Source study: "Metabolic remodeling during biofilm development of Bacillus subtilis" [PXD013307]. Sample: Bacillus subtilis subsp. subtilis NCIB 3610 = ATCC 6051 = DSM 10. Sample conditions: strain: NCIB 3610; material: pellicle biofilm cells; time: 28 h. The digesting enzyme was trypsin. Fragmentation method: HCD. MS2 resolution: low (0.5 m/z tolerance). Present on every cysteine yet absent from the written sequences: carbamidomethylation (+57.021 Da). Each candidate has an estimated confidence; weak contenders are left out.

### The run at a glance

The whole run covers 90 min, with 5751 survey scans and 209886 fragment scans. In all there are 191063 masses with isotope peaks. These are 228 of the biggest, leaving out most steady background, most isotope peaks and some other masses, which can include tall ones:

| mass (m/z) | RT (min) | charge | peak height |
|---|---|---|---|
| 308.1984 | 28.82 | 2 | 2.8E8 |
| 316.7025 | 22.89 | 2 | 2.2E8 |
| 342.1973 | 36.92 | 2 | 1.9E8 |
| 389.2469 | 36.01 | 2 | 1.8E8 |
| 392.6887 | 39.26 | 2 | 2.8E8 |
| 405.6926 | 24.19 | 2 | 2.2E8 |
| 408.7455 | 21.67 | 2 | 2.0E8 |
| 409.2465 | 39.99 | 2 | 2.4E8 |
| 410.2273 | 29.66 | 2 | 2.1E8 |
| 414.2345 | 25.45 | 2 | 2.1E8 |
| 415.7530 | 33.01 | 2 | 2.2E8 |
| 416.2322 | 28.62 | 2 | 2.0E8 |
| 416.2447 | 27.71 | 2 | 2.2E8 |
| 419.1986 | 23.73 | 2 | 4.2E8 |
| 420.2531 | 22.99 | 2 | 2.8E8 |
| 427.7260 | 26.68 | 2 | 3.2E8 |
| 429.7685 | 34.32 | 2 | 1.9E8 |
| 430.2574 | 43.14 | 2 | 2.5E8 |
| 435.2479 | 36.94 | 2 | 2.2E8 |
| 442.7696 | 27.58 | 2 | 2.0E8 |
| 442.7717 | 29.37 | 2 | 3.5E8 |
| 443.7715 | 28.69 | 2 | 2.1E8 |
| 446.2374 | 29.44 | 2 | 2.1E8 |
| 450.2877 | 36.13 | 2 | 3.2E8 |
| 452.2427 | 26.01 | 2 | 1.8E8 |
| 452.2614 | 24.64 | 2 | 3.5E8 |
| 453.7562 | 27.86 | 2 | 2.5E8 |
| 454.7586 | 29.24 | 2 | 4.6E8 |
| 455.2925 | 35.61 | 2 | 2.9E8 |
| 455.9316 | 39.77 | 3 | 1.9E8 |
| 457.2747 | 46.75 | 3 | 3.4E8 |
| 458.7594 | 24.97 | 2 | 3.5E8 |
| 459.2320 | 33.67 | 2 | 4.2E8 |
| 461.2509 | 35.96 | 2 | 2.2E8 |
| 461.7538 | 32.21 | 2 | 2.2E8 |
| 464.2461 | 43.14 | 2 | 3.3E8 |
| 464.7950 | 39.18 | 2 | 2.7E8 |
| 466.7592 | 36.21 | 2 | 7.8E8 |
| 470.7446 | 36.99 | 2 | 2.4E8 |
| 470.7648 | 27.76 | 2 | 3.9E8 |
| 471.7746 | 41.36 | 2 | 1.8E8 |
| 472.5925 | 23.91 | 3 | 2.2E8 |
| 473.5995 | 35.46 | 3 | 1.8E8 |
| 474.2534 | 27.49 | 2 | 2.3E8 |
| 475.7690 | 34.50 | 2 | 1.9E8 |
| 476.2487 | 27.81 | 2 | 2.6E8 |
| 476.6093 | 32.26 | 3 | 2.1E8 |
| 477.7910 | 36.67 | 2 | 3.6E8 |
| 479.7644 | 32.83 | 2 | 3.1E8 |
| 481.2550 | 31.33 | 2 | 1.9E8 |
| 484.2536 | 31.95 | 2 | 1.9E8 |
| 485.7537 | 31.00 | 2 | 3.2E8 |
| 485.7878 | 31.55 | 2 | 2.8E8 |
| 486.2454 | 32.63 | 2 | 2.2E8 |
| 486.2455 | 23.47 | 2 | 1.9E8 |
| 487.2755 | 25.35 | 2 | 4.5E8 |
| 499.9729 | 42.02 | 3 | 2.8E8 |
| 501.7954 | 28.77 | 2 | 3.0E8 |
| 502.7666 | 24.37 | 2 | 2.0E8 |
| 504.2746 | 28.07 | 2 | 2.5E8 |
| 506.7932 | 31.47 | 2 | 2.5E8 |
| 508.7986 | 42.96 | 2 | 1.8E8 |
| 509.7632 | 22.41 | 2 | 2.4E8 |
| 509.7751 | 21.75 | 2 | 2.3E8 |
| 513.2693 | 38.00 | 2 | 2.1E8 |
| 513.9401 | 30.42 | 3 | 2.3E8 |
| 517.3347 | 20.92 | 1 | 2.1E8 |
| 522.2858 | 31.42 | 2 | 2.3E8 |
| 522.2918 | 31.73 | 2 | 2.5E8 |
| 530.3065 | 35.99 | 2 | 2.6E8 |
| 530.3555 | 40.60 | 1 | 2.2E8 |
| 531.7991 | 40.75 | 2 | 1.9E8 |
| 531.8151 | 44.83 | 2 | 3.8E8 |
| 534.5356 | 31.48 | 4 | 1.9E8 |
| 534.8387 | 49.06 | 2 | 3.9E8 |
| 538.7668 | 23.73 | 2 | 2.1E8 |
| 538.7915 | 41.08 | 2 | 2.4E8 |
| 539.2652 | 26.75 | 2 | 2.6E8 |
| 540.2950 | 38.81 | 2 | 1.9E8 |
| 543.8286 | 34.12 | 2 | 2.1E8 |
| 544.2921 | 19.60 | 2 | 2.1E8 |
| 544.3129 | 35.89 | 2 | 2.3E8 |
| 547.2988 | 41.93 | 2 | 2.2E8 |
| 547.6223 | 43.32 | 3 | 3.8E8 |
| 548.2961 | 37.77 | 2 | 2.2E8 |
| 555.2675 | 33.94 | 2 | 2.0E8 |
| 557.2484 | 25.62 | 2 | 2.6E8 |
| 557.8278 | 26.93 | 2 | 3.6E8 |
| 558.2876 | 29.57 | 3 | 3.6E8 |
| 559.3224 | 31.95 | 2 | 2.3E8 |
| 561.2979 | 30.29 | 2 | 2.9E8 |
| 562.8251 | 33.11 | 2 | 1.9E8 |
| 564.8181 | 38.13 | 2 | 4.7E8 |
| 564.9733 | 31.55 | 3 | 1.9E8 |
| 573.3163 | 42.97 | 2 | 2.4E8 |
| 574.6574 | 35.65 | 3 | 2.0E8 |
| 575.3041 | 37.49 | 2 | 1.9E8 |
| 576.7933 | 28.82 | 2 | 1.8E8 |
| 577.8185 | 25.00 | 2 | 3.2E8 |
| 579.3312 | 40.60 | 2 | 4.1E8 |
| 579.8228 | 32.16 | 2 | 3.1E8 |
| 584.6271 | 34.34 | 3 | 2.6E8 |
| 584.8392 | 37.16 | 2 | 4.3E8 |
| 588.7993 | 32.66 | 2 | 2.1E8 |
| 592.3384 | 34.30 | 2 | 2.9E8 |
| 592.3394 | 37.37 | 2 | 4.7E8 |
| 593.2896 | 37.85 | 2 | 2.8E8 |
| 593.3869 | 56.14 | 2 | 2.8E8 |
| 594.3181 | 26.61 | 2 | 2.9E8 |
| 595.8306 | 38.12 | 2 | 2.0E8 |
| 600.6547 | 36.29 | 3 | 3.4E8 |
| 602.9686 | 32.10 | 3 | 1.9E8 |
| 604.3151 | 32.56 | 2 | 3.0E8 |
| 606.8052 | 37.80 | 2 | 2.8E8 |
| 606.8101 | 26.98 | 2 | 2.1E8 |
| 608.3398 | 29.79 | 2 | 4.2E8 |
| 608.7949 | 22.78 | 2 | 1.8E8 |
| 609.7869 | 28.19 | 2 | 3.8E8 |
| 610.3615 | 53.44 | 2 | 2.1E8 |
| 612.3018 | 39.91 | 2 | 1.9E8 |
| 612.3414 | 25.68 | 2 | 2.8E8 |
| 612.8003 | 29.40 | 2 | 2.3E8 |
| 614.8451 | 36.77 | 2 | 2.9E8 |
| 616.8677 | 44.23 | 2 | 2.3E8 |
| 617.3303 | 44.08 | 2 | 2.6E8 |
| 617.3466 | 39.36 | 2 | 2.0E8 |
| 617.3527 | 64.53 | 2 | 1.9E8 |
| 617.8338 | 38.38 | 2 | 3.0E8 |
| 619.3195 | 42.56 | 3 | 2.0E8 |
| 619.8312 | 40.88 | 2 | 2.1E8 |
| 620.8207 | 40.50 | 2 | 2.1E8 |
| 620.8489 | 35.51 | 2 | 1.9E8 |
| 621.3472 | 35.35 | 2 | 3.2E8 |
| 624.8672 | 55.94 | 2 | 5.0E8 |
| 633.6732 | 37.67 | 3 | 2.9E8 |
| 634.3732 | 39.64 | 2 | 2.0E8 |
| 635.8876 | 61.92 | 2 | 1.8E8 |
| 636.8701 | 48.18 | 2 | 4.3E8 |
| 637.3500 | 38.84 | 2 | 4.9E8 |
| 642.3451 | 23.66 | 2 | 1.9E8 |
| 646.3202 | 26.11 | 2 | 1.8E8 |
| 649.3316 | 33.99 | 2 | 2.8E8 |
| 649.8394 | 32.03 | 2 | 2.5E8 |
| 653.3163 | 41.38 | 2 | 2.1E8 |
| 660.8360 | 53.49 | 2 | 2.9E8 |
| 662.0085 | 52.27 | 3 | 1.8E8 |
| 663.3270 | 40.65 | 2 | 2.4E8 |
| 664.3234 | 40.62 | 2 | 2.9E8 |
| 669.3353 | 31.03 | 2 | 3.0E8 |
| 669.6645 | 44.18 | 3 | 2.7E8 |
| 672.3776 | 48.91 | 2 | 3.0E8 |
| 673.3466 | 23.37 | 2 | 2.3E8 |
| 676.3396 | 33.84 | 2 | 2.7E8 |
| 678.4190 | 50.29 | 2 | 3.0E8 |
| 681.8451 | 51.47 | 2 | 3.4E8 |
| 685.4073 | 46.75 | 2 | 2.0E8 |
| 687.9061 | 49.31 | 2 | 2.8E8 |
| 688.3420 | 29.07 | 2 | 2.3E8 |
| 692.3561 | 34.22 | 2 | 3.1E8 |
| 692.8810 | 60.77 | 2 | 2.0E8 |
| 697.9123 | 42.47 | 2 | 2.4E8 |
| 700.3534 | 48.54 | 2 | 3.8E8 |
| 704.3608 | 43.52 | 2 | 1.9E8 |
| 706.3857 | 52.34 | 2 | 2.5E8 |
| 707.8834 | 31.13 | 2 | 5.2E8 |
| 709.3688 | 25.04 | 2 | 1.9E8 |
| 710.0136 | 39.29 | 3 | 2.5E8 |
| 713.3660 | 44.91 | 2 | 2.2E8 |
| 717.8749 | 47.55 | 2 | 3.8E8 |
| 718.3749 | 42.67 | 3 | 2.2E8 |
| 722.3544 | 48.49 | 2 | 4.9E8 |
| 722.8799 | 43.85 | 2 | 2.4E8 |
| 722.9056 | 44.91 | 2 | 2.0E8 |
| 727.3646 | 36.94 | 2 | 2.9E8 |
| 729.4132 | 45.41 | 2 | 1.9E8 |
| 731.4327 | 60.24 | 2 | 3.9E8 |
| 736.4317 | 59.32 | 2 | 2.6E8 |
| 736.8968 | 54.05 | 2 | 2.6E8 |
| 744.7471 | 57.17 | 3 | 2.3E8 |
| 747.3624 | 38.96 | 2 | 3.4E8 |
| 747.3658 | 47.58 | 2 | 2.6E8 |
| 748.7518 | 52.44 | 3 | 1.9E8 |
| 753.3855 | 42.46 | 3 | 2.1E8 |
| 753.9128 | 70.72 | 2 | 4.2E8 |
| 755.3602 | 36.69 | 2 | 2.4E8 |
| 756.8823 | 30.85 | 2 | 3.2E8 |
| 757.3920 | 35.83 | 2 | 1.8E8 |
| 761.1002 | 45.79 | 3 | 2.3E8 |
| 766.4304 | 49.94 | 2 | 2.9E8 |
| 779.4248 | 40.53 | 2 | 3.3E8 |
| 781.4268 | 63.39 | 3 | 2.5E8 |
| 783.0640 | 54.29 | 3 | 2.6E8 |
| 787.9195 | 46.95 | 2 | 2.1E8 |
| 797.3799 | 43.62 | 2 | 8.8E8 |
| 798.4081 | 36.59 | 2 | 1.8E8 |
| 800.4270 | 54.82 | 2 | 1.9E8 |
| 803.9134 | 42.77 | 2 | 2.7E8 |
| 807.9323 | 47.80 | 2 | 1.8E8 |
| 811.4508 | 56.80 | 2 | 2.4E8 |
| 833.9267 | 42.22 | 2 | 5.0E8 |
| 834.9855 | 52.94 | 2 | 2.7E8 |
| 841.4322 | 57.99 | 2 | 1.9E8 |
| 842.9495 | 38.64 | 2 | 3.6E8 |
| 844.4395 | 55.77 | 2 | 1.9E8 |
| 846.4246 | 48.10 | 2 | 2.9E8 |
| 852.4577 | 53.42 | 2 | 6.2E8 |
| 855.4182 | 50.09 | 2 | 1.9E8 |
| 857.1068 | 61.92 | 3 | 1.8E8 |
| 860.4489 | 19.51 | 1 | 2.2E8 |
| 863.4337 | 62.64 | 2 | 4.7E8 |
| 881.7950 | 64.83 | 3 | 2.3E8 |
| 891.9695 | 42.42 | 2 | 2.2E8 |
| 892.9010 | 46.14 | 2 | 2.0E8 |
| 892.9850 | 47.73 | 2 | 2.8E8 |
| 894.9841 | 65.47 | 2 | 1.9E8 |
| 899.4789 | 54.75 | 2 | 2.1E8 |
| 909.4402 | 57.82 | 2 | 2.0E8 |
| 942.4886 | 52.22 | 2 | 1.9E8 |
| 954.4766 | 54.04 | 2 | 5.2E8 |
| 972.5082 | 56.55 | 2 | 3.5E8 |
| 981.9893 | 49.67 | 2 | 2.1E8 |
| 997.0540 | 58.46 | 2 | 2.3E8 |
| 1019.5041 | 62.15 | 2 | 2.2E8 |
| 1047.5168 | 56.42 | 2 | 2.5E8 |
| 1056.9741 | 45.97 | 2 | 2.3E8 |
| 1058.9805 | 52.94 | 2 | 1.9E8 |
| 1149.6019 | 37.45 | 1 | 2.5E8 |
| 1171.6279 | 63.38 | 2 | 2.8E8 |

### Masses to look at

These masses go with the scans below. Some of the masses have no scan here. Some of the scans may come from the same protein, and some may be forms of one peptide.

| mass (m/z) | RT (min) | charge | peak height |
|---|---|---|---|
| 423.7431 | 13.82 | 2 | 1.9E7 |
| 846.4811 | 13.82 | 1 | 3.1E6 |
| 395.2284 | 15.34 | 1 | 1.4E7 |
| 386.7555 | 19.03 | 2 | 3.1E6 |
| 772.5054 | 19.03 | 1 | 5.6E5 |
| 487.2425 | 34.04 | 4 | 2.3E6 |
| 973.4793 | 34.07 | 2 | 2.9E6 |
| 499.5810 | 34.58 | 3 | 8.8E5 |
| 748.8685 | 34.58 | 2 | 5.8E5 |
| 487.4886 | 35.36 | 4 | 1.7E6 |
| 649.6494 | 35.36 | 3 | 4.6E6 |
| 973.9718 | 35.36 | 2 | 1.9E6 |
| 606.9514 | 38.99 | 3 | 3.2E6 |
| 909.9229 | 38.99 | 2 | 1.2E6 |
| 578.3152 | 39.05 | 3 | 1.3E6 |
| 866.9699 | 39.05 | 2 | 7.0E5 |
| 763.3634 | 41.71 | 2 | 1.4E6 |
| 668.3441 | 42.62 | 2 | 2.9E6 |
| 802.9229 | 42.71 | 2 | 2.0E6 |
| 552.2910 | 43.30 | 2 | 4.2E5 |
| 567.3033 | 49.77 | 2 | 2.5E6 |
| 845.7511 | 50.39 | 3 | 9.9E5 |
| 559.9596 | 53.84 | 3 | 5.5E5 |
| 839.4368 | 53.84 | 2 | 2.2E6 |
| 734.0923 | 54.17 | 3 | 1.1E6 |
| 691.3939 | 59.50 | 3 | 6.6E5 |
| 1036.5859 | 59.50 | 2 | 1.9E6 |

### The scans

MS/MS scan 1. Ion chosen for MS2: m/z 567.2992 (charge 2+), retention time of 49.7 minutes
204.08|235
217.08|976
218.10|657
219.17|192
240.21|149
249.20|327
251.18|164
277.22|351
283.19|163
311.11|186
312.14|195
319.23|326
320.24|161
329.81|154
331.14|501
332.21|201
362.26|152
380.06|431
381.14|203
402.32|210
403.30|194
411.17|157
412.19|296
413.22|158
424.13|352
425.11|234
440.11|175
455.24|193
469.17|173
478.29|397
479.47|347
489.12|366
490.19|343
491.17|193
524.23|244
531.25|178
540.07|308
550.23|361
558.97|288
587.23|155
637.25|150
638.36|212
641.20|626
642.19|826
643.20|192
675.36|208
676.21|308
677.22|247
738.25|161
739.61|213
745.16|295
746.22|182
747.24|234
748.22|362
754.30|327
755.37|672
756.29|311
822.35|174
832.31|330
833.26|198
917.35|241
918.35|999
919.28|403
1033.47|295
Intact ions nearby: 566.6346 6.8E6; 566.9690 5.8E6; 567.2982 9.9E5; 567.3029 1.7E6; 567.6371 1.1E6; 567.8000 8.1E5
Annotation: 331.14 y3 +LAK | 478.29 y4 +F | 641.20 y5 +Y | 754.30 y6 +L | 917.35 y7 +Y | 217.08 b2 +TD | 380.06 b3 +Y | 638.36 b5-H2O
Proposed peptide: TDYLYFLAK (confidence 0.99)

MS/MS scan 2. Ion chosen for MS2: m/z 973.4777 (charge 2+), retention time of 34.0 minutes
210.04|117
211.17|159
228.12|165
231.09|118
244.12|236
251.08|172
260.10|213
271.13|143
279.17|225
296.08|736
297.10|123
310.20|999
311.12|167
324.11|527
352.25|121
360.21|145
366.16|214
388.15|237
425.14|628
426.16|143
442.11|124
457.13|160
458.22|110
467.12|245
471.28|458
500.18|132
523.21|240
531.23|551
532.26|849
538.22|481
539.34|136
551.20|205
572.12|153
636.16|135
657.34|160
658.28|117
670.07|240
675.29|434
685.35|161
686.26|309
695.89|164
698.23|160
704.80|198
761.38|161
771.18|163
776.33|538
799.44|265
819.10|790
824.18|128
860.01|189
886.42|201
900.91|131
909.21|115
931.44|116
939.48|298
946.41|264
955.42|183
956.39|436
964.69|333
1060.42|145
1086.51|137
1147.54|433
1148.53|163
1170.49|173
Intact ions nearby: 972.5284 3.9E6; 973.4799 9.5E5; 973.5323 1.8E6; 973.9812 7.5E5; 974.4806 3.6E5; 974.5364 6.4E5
Annotation: 310.20 y2 +YK | 425.14 y3 +D | 538.22 y4 +I | 675.29 y5 +H | 776.33 y6 +T | 946.41 y8 +GI | 1060.42 y9 +N | 531.23 y9^2+ | 1147.54 y10 +S | 860.01 y14^2+ | 228.12 b2 +KV | 388.15 b3 +C | 551.20 b4 +Y | 698.23 b5 +F | 799.44 b6 +T | 886.42 b7 +S | 1170.49 b10 +NGI | 819.10 b14^2+ | 210.04 b2-H2O | 211.17 b2-NH3 | 360.21 a3 | 523.21 a4 | 964.69 precursor-H2O^2+ | 426.16 y3 iso1 | 539.34 y4 iso1 | 1148.53 y10 iso1
Proposed peptide: KVCYFTSNGITHIDYK (confidence 0.99)

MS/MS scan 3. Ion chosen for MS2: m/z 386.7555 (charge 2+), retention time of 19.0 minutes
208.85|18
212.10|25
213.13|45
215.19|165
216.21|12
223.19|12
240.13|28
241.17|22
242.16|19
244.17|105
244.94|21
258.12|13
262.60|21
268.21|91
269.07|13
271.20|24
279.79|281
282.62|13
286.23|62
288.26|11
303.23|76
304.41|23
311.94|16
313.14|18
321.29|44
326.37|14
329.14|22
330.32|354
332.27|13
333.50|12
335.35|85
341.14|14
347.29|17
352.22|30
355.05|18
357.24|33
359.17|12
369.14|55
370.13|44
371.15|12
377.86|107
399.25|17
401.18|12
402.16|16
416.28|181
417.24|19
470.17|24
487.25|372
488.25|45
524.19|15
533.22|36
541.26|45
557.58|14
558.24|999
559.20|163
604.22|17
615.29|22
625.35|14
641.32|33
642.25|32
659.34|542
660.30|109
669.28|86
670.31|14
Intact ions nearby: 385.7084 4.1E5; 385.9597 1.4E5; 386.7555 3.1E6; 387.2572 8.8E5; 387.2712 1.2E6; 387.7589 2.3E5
Annotation: 303.23 y2 +KR | 416.28 y3 +I | 487.25 y4 +A | 244.17 y4^2+ | 558.24 y5 +A | 279.79 y5^2+ | 659.34 y6 +T | 330.32 y6^2+ | 215.19 b2 +LT | 357.24 b4 +AA | 541.26 y5-NH3 | 641.32 y6-H2O | 268.21 b3-H2O | 377.86 precursor-H2O^2+ | 417.24 y3 iso1 | 488.25 y4 iso1 | 559.20 y5 iso1 | 660.30 y6 iso1
Proposed peptide: LTAAIKR (confidence 0.99)

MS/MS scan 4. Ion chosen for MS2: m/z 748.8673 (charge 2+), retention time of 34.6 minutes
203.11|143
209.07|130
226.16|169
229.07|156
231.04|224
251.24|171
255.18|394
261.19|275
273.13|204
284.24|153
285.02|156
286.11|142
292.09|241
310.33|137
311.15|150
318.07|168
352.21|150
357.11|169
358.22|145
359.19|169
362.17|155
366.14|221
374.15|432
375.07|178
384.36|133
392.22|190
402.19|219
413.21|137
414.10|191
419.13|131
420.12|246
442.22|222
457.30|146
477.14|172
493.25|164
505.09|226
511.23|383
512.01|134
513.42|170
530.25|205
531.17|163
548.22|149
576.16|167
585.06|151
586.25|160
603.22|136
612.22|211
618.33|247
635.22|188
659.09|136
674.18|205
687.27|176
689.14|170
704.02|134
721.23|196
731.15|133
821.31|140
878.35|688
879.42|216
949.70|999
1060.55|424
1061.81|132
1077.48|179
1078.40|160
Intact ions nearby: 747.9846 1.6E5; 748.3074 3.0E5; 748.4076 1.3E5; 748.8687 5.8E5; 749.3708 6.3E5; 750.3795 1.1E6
Annotation: 261.19 y2 +NK | 374.15 y3 +L | 511.23 y4 +H | 674.18 y5 +Y | 821.31 y6 +F | 878.35 y7 +G | 1077.48 y9 +QA | 273.13 b4 | 420.12 b5 +F | 548.22 b6 +Q | 357.11 y3-NH3 | 493.25 y4-H2O | 255.18 b4-H2O | 402.19 b5-H2O | 530.25 b6-H2O | 392.22 a5 | 879.42 y7 iso1
Proposed peptide: GASGFQAGFYHLNK (confidence 0.99)

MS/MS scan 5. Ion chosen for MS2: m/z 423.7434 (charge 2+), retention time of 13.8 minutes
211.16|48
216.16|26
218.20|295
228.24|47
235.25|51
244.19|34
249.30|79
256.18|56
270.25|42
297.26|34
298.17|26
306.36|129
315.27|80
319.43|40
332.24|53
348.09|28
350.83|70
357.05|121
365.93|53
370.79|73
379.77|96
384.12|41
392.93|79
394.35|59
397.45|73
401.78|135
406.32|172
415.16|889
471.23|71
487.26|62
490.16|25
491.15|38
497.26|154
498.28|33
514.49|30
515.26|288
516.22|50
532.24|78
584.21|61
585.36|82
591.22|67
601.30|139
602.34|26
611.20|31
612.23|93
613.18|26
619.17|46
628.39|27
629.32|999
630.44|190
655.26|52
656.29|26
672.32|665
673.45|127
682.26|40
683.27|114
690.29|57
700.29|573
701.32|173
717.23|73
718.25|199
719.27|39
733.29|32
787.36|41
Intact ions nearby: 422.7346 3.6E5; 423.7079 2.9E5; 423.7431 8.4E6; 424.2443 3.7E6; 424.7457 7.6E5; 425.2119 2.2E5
Annotation: 218.20 y2 +AK | 332.24 y3 +N | 490.16 y5 +GT | 591.22 y6 +T | 690.29 y7 +V | 256.18 b2 +RV | 357.05 b3 +T | 515.26 b5 +GT | 629.32 b6 +N | 700.29 b7 +A | 497.26 b5-H2O | 611.20 b6-H2O | 612.23 b6-NH3 | 682.26 b7-H2O | 683.27 b7-NH3 | 228.24 a2 | 601.30 a6 | 516.22 b5 iso1 | 613.18 b6-NH3 iso1 | 630.44 b6 iso1 | 701.32 b7 iso1
Proposed peptide: RVTGTNAK (confidence 0.99)

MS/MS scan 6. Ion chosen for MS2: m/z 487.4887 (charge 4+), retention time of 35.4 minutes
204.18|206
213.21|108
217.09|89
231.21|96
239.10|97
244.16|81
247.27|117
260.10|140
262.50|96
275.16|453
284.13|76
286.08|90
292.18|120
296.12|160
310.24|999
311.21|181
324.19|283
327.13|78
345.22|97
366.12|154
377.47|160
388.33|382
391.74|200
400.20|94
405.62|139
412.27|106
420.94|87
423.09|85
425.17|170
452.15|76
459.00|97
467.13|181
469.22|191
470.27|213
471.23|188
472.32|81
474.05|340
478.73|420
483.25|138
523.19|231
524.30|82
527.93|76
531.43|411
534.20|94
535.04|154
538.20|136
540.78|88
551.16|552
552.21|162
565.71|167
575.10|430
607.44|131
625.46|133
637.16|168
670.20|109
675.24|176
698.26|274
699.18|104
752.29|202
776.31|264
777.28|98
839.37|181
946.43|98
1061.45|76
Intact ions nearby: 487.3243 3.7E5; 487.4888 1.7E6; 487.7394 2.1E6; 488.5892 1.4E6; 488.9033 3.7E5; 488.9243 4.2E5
Relative to scan 2, this peptide measures about 0.98 Da heavier. The peaks in common include scan 2's b5, y2, y3, y4, y5, y6, y8 and y9^2+.
Annotation: 310.24 y2 +YK | 425.17 y3 +D | 213.21 y3^2+ | 538.20 y4 +I | 675.24 y5 +H | 776.31 y6 +T | 946.43 y8 +GI | 474.05 y8^2+ | 1061.45 y9 +N[Deamidated] | 531.43 y9^2+ | 575.10 y10^2+ +S | 625.46 y11^2+ +T | 551.16 b4 | 698.26 b5 +F | 400.20 b6^2+ +T | 534.20 b4-NH3 | 483.25 precursor-H2O^4+ | 552.21 b4 iso1 | 699.18 b5 iso1 | 777.28 y6 iso1
Proposed peptide: KVCYFTSN[Deamidated]GITHIDYK (confidence 0.95)

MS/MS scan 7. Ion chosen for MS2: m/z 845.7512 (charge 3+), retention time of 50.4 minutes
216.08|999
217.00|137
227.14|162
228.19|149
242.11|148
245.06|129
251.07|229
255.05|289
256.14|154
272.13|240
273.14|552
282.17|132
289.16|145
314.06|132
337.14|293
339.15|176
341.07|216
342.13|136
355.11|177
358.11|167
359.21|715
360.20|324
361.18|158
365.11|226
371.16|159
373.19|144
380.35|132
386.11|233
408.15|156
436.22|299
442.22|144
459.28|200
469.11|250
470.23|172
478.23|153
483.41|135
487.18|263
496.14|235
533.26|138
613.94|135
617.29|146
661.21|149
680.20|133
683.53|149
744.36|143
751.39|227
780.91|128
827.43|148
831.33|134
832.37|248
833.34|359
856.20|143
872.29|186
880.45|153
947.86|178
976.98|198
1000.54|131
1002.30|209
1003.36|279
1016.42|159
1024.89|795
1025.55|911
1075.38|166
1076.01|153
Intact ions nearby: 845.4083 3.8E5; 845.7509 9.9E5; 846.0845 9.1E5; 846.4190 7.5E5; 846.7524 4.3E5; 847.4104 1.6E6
Annotation: 359.21 y3 +PDK | 496.14 y4 +H | 751.39 y7 +AAL | 880.45 y8 +E | 947.86 y18^2+ | 1024.89 y20^2+ +PG | 1076.01 y21^2+ +T | 216.08 b2 +NT | 273.14 b3 +G | 386.11 b4 +L | 487.18 b5 +T | 478.23 y4-H2O | 255.05 b3-H2O | 833.34 b9-H2O | 459.28 a5 | 245.06 a3 or y2-NH3
Proposed peptide: NTGLTPGPIANAGMSSWEAALHPDK (confidence 0.90)

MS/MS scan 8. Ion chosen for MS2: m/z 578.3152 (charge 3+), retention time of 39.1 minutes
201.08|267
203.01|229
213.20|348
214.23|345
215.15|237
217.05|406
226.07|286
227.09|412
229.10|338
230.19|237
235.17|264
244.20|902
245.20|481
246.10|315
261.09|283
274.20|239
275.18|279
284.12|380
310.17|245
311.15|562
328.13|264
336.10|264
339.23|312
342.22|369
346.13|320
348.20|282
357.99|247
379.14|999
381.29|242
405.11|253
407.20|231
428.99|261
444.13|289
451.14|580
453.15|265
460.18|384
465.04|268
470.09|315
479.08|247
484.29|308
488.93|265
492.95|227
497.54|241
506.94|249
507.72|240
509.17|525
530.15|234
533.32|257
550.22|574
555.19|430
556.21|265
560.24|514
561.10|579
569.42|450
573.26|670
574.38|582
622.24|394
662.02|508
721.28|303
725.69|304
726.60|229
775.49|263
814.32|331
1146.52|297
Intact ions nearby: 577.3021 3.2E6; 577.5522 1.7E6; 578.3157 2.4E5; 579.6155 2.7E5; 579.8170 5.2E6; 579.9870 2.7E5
Annotation: 275.18 y3 +AGK | 346.13 y4 +A | 509.17 y5 +Y | 622.24 y6 +L | 721.28 y7 +V | 460.18 y9^2+ +PT | 470.09 b4 | 814.32 b7 +QTD | 506.94 b9^2+ +PT | 328.13 y4-H2O | 453.15 b4-NH3
Proposed peptide: KMPLQTDPTVLYAAGK (confidence 0.90)

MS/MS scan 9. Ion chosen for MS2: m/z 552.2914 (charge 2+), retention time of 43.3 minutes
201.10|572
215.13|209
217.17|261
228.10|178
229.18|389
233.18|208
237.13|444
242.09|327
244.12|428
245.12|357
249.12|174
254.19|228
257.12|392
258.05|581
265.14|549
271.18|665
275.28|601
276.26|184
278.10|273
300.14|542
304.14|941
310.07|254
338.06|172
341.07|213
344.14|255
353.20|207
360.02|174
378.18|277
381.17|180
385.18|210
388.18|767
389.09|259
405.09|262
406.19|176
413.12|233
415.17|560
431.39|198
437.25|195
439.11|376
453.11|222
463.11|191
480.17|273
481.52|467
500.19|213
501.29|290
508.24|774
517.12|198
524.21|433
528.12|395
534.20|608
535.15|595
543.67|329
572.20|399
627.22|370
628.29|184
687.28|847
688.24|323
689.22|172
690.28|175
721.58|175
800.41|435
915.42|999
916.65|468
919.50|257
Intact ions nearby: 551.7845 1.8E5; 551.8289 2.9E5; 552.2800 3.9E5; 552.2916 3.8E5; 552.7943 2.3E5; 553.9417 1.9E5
Annotation: 275.28 y2 +QK | 388.18 y3 +I | 501.29 y4 +I | 572.20 y5 +A | 687.28 y6 +D | 344.14 y6^2+ | 800.41 y7 +L | 915.42 y8 +D | 304.14 b3 +GMD | 257.12 y2-H2O | 688.24 y6 iso1
Proposed peptide: GMDLDAIIQK (confidence 0.99)

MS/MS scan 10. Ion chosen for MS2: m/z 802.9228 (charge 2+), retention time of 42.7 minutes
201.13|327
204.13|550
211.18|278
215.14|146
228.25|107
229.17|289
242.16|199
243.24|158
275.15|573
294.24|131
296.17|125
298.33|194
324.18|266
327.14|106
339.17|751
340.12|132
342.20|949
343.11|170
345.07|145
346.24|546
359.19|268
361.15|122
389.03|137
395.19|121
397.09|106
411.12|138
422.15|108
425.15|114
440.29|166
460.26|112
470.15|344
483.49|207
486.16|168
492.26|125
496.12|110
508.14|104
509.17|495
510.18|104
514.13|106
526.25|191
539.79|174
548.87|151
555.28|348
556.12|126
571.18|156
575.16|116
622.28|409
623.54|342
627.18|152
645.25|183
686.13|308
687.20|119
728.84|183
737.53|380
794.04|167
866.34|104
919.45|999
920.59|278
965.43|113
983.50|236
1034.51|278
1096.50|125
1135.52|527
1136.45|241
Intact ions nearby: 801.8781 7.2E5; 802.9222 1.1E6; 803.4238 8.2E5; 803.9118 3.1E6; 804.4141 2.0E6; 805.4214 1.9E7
Against scan 8, this peptide measures about 128.09 Da lighter. The peaks in common include that scan's y3, y4, y5, y6 and y9^2+. Shifted by that mass: scan 8's b4 to 342.20 (b3 here).
Annotation: 204.13 y2 +GK | 275.15 y3 +A | 346.24 y4 +A | 509.17 y5 +Y | 622.28 y6 +L | 361.15 y7^2+ +V | 919.45 y9 +PT | 460.26 y9^2+ | 1034.51 y10 +D | 1135.52 y11 +T | 737.53 y14^2+ +PLQ | 229.17 b2 +MP | 342.20 b3 +L | 470.15 b4 +Q | 571.18 b5 +T | 983.50 b9 | 1096.50 b10 +L | 324.18 b3-H2O | 866.34 b8-H2O | 965.43 b9-H2O | 201.13 a2 | 794.04 precursor-H2O^2+ | 510.18 y5 iso1 | 920.59 y9 iso1 | 1136.45 y11 iso1
Proposed peptide: MPLQTDPTVLYAAGK (confidence 0.99)

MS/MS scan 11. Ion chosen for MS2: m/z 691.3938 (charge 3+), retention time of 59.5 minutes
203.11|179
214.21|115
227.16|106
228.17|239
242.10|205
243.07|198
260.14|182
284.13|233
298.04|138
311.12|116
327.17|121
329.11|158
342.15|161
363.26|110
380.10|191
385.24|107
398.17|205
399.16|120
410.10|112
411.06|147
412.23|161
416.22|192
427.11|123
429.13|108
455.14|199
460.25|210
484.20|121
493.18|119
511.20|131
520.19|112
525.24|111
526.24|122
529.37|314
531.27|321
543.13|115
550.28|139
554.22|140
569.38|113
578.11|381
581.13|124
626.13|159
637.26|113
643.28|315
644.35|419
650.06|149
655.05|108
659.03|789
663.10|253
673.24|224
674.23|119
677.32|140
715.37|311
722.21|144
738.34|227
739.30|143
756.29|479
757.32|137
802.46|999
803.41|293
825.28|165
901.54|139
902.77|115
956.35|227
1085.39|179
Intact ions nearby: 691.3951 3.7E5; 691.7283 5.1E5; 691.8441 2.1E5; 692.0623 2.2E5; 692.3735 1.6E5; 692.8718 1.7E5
Annotation: 260.14 y2 +LK | 460.25 y4 +SI | 531.27 y5 +A | 644.35 y6 +I | 802.46 y8 +SA | 901.54 y9 +V | 659.03 y14^2+ | 203.11 b2 +TT | 416.22 b4 +VN | 643.28 b6 +IN | 756.29 b7 +I | 242.10 y2-H2O | 284.13 b3-H2O | 398.17 b4-H2O | 511.20 b5-H2O | 738.34 b7-H2O | 529.37 b5 or y11-H2O^2+ | 715.37 y7 or y15^2+ | 757.32 b7 iso1 | 803.41 y8 iso1
Proposed peptide: TTVNINIPSGSSVSAIASILK (confidence 0.99)

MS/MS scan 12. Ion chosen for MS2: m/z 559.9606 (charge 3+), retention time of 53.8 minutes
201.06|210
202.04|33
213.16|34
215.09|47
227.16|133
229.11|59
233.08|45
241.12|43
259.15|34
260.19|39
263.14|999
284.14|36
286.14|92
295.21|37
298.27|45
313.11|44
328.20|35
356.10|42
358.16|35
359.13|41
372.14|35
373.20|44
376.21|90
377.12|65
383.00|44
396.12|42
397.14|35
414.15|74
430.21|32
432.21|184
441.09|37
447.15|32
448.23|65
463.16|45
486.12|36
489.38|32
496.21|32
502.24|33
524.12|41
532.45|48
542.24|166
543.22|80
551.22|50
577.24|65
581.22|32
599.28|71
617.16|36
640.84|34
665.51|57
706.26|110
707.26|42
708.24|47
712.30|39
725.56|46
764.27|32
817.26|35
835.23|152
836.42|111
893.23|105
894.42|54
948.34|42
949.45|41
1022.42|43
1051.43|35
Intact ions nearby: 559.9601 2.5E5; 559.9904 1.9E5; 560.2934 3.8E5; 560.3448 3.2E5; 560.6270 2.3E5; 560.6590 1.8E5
Annotation: 448.23 y4 | 577.24 y5 +E | 706.26 y6 +E | 835.23 y7 +E | 948.34 y8 +I | 227.16 b2 +LL | 328.20 b3 +T | 551.22 b10^2+ | 359.13 y3-H2O | 430.21 y4-H2O | 599.28 b6-H2O | 542.24 b10-H2O^2+ | 707.26 y6 iso1
Proposed peptide: LLTMASLIEEEATEK (confidence 0.99)

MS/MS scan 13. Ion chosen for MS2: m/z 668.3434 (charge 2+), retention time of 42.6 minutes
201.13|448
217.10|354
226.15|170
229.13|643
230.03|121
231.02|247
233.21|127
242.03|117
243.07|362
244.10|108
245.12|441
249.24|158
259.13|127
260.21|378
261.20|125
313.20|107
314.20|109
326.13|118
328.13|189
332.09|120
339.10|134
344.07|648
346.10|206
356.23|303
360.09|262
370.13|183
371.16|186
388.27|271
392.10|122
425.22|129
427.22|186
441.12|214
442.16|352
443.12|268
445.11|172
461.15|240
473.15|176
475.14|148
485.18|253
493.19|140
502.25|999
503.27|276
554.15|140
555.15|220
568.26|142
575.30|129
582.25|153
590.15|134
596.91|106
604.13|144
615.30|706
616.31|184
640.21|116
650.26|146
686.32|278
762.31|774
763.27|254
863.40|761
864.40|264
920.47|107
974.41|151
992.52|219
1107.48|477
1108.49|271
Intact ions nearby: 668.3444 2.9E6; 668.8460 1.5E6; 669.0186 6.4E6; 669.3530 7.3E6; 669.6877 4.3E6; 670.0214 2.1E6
Annotation: 260.21 y2 +LK | 388.27 y3 +Q | 502.25 y4 +N | 615.30 y5 +I | 762.31 y6 +F | 863.40 y7 +T | 992.52 y8 +E | 1107.48 y9 +D | 229.13 b2 +LD | 344.07 b3 +D | 473.15 b4 +E | 242.03 y2-H2O | 370.13 y3-H2O | 371.16 y3-NH3 | 485.18 y4-NH3 | 326.13 b3-H2O | 201.13 a2 | 445.11 a4 | 503.27 y4 iso1 | 616.31 y5 iso1 | 763.27 y6 iso1 | 864.40 y7 iso1 | 1108.49 y9 iso1
Proposed peptide: LDDETFINQLK (confidence 0.99)

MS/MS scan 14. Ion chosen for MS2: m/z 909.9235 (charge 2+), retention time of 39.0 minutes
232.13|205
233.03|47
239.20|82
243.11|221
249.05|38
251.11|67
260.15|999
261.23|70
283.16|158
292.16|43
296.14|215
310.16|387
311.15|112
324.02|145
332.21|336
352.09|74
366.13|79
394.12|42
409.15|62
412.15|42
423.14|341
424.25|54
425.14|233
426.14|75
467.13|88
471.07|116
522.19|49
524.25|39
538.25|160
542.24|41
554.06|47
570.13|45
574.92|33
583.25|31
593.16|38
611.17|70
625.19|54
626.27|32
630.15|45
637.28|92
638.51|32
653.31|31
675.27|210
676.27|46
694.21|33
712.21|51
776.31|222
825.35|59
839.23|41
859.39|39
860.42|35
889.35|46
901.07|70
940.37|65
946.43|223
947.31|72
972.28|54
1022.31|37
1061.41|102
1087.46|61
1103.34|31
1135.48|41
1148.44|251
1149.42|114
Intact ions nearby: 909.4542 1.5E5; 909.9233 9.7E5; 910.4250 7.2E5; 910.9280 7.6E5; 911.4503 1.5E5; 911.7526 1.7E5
Against scan 6, the neutral mass is about 128.09 Da lighter. The peaks in common include that scan's y2, y3, y4, y5, y6, y8, y9 and y10^2+. Shifted by that mass: that scan's b4 to 423.14 (b3 here), b5 to 570.13 (b4 here).
Annotation: 310.16 y2 +YK | 425.14 y3 +D | 538.25 y4 +I | 675.27 y5 +H | 776.31 y6 +T | 889.35 y7 +I | 946.43 y8 +G | 1061.41 y9 +N[Deamidated] | 1148.44 y10 +S | 574.92 y10^2+ | 260.15 b2 +VC | 423.14 b3 +Y | 570.13 b4 +F | 292.16 y2-H2O | 653.31 b5-H2O | 232.13 a2 | 542.24 a4 | 424.25 b3 iso1 | 426.14 y3 iso1 | 676.27 y5 iso1 | 947.31 y8 iso1 | 1149.42 y10 iso1
Proposed peptide: VCYFTSN[Deamidated]GITHIDYK (confidence 0.98)

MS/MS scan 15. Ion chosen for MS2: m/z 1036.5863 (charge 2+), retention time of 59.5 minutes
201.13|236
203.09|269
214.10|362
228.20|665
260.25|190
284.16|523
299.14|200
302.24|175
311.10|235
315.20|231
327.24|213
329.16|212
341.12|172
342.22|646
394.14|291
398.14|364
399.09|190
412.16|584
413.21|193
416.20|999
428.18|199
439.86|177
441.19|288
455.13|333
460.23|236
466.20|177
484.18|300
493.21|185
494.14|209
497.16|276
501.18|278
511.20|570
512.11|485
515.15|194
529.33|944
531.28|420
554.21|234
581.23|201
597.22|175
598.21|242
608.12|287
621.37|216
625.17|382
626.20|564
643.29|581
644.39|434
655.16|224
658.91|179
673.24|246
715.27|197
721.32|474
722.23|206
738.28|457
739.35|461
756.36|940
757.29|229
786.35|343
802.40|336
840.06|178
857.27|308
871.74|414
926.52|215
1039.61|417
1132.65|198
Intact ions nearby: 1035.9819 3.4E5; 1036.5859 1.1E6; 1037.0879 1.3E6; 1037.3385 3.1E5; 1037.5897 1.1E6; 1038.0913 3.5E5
The same neutral mass as scan 11, in a different charge state and at about the same time. Recurring here: that scan's b6, b7, y2, y4, y5, y6, y8 and y14^2+.
Annotation: 260.25 y2 +LK | 460.23 y4 +SI | 531.28 y5 +A | 644.39 y6 +I | 802.40 y8 +SA | 1132.65 y12 | 658.91 y14^2+ +PS | 203.09 b2 +TT | 302.24 b3 +V | 416.20 b4 +N | 529.33 b5 +I | 643.29 b6 +N | 756.36 b7 +I | 284.16 b3-H2O | 398.14 b4-H2O | 511.20 b5-H2O | 738.28 b7-H2O | 739.35 b7-NH3 | 501.18 a5 | 757.29 b7 iso1
Proposed peptide: TTVNINIPSGSSVSAIASILK (confidence 0.99)

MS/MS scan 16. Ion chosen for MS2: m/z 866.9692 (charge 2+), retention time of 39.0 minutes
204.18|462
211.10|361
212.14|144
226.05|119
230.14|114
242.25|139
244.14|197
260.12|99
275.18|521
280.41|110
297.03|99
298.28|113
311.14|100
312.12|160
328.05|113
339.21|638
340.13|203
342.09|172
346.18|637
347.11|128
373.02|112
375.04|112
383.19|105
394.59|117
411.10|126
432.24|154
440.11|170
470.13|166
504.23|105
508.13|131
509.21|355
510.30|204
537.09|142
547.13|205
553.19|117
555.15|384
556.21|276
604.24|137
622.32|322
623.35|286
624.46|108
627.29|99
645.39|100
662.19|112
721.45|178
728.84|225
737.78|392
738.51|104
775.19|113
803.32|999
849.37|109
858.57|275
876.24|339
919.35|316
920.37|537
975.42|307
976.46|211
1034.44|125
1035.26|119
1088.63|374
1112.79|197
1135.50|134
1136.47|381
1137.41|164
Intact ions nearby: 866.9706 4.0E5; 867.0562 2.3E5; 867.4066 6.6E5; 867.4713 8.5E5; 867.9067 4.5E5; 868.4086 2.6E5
Same neutral mass as scan 8, in a different charge state and at about the same time. The peaks in common include scan 8's b4, y3, y4, y5, y6 and y7.
Annotation: 204.18 y2 +GK | 275.18 y3 +A | 346.18 y4 +A | 509.21 y5 +Y | 622.32 y6 +L | 721.45 y7 +V | 919.35 y9 +PT | 1034.44 y10 +D | 1135.50 y11 +T | 737.78 y14^2+ +PLQ | 803.32 y15^2+ +M | 260.12 b2 +KM | 470.13 b4 +PL | 339.21 b3-H2O
Proposed peptide: KMPLQTDPTVLYAAGK (confidence 0.99)

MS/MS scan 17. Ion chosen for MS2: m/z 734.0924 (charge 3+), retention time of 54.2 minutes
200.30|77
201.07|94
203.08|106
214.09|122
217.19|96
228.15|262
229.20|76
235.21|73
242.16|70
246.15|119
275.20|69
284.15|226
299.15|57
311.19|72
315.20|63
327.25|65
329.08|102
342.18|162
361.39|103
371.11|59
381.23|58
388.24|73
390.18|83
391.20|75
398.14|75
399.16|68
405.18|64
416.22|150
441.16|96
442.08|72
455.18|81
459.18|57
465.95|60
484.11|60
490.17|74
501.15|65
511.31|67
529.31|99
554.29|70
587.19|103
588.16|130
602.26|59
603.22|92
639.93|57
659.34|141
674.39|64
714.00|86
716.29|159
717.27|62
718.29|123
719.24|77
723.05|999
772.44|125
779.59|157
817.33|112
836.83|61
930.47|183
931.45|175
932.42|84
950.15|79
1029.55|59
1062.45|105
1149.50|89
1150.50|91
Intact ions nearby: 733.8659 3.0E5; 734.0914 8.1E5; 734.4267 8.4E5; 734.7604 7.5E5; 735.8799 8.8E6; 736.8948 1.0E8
Against scan 11, the neutral mass is about 128.10 Da heavier. The peaks in common include scan 11's b2 and b4. Shifted by that mass: that scan's y2 to 388.24 (y3 here), y4 to 588.16 (y5 here), y5 to 659.34 (y6 here), y6 to 772.44 (y7 here), y8 to 930.47 (y9 here).
Annotation: 275.20 y2 +KK | 388.24 y3 +L | 588.16 y5 +SI | 659.34 y6 +A | 772.44 y7 +I | 930.47 y9 +SA | 465.95 y9^2+ | 1029.55 y10 +V | 602.26 y12^2+ +SS | 674.39 y14^2+ +SG | 723.05 y15^2+ +P | 779.59 y16^2+ +I | 950.15 y19^2+ +NIN | 203.08 b2 +TT | 416.22 b4 +VN | 529.31 b5 +I | 371.11 y3-NH3 | 714.00 y15-H2O^2+ | 284.15 b3-H2O | 398.14 b4-H2O | 511.31 b5-H2O
Proposed peptide: TTVNINIPSGSSVSAIASILKK (confidence 0.99)

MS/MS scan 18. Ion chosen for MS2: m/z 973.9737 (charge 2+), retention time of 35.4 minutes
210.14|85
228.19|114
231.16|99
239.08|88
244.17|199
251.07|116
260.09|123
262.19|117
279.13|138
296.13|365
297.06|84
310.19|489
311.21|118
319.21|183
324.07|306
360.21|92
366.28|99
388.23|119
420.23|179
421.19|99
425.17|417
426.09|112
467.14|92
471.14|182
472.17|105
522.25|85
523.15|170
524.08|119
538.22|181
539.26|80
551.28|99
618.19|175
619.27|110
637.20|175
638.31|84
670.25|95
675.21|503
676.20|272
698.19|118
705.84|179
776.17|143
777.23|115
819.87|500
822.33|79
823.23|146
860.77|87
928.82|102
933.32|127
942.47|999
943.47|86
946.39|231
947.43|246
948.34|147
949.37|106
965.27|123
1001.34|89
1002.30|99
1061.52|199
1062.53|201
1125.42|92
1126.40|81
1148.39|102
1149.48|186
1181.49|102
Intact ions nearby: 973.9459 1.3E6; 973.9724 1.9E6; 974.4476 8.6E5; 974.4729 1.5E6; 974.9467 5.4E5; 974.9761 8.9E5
Same neutral mass as scan 6, at another charge and at about the same time. The peaks in common include that scan's b5, y2, y3, y4, y5, y6, y8 and y9.
Annotation: 310.19 y2 +YK | 425.17 y3 +D | 538.22 y4 +I | 675.21 y5 +H | 776.17 y6 +T | 946.39 y8 +GI | 1061.52 y9 +N[Deamidated] | 1148.39 y10 +S | 228.19 b2 +KV | 388.23 b3 +C | 551.28 b4 +Y | 698.19 b5 +F | 1001.34 b8 +TSN[Deamidated] | 819.87 b14^2+ | 210.14 b2-H2O | 360.21 a3 | 523.15 a4 | 670.25 a5 | 426.09 y3 iso1 | 539.26 y4 iso1 | 676.20 y5 iso1
Proposed peptide: KVCYFTSN[Deamidated]GITHIDYK (confidence 0.98)

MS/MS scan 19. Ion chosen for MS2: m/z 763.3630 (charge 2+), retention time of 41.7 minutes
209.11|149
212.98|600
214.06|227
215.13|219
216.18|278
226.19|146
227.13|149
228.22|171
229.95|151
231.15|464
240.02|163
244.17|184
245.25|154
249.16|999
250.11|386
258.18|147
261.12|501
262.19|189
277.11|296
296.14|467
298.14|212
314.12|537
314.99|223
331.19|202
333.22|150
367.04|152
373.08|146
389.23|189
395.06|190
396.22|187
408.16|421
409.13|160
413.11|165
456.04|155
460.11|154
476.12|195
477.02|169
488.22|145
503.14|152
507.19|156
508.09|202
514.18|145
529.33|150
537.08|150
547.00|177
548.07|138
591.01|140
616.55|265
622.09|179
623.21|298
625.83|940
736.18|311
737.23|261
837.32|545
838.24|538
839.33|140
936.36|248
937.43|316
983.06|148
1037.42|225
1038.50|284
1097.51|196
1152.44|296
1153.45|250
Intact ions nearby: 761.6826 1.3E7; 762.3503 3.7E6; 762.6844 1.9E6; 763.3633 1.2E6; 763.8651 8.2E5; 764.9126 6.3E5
Annotation: 261.12 y2 +NK | 408.16 y3 +F | 507.19 y4 +V | 622.09 y5 +D | 736.18 y6 +N | 837.32 y7 +T | 936.36 y8 +V | 1037.42 y9 +T | 1152.44 y10 +D | 277.11 b2 +EF | 249.16 a2 | 409.13 y3 iso1 | 1153.45 y10 iso1
Proposed peptide: EFPDTVTNDVFNK (confidence 0.99)

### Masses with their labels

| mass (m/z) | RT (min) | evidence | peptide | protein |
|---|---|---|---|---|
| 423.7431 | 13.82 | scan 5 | RVTGTNAK | rpsR |
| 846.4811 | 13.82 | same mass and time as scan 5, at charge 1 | RVTGTNAK | rpsR |
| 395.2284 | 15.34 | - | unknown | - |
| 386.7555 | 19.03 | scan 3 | LTAAIKR | rpsR |
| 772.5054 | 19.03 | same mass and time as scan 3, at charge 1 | LTAAIKR | rpsR |
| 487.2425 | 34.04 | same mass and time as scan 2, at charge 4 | KVCYFTSNGITHIDYK | rpsR |
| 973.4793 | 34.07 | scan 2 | KVCYFTSNGITHIDYK | rpsR |
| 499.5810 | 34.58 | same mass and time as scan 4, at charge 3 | GASGFQAGFYHLNK | mltG |
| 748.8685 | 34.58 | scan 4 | GASGFQAGFYHLNK | mltG |
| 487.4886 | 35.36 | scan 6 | KVCYFTSN[Deamidated]GITHIDYK | rpsR |
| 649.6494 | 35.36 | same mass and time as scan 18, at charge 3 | KVCYFTSN[Deamidated]GITHIDYK | rpsR |
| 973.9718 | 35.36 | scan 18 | KVCYFTSN[Deamidated]GITHIDYK | rpsR |
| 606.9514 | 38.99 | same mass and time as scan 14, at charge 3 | VCYFTSN[Deamidated]GITHIDYK | rpsR |
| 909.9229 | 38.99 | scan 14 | VCYFTSN[Deamidated]GITHIDYK | rpsR |
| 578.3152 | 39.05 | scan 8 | KMPLQTDPTVLYAAGK | mltG |
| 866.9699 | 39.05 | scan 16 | KMPLQTDPTVLYAAGK | mltG |
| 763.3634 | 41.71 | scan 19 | EFPDTVTNDVFNK | mltG |
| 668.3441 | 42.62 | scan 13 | LDDETFINQLK | mltG |
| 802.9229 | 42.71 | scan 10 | MPLQTDPTVLYAAGK | mltG |
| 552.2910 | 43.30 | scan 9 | GMDLDAIIQK | mltG |
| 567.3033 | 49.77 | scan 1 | TDYLYFLAK | mltG |
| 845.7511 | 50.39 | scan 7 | NTGLTPGPIANAGMSSWEAALHPDK | mltG |
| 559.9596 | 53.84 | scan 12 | LLTMASLIEEEATEK | mltG |
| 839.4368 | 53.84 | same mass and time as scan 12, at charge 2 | LLTMASLIEEEATEK | mltG |
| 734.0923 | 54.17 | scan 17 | TTVNINIPSGSSVSAIASILKK | mltG |
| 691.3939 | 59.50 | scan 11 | TTVNINIPSGSSVSAIASILK | mltG |
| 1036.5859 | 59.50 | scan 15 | TTVNINIPSGSSVSAIASILK | mltG |

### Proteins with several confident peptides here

- Scans 1, 4, 7, 8, 9, 10, 11, 12, 13, 15, 16, 17 and 19: 11 peptides of Endolytic murein transglycosylase (mltG, O34758). These scans cover residues 48-69, 87-110, 152-162, 164-176, 232-246, 263-278 and 299-332 of its 360 residues.
- Scans 2, 3, 5, 6, 14 and 18: 4 peptides of Small ribosomal subunit protein bS18 (rpsR, P21475). These scans cover residues 14-29, 48-55 and 60-66 of its 79 residues.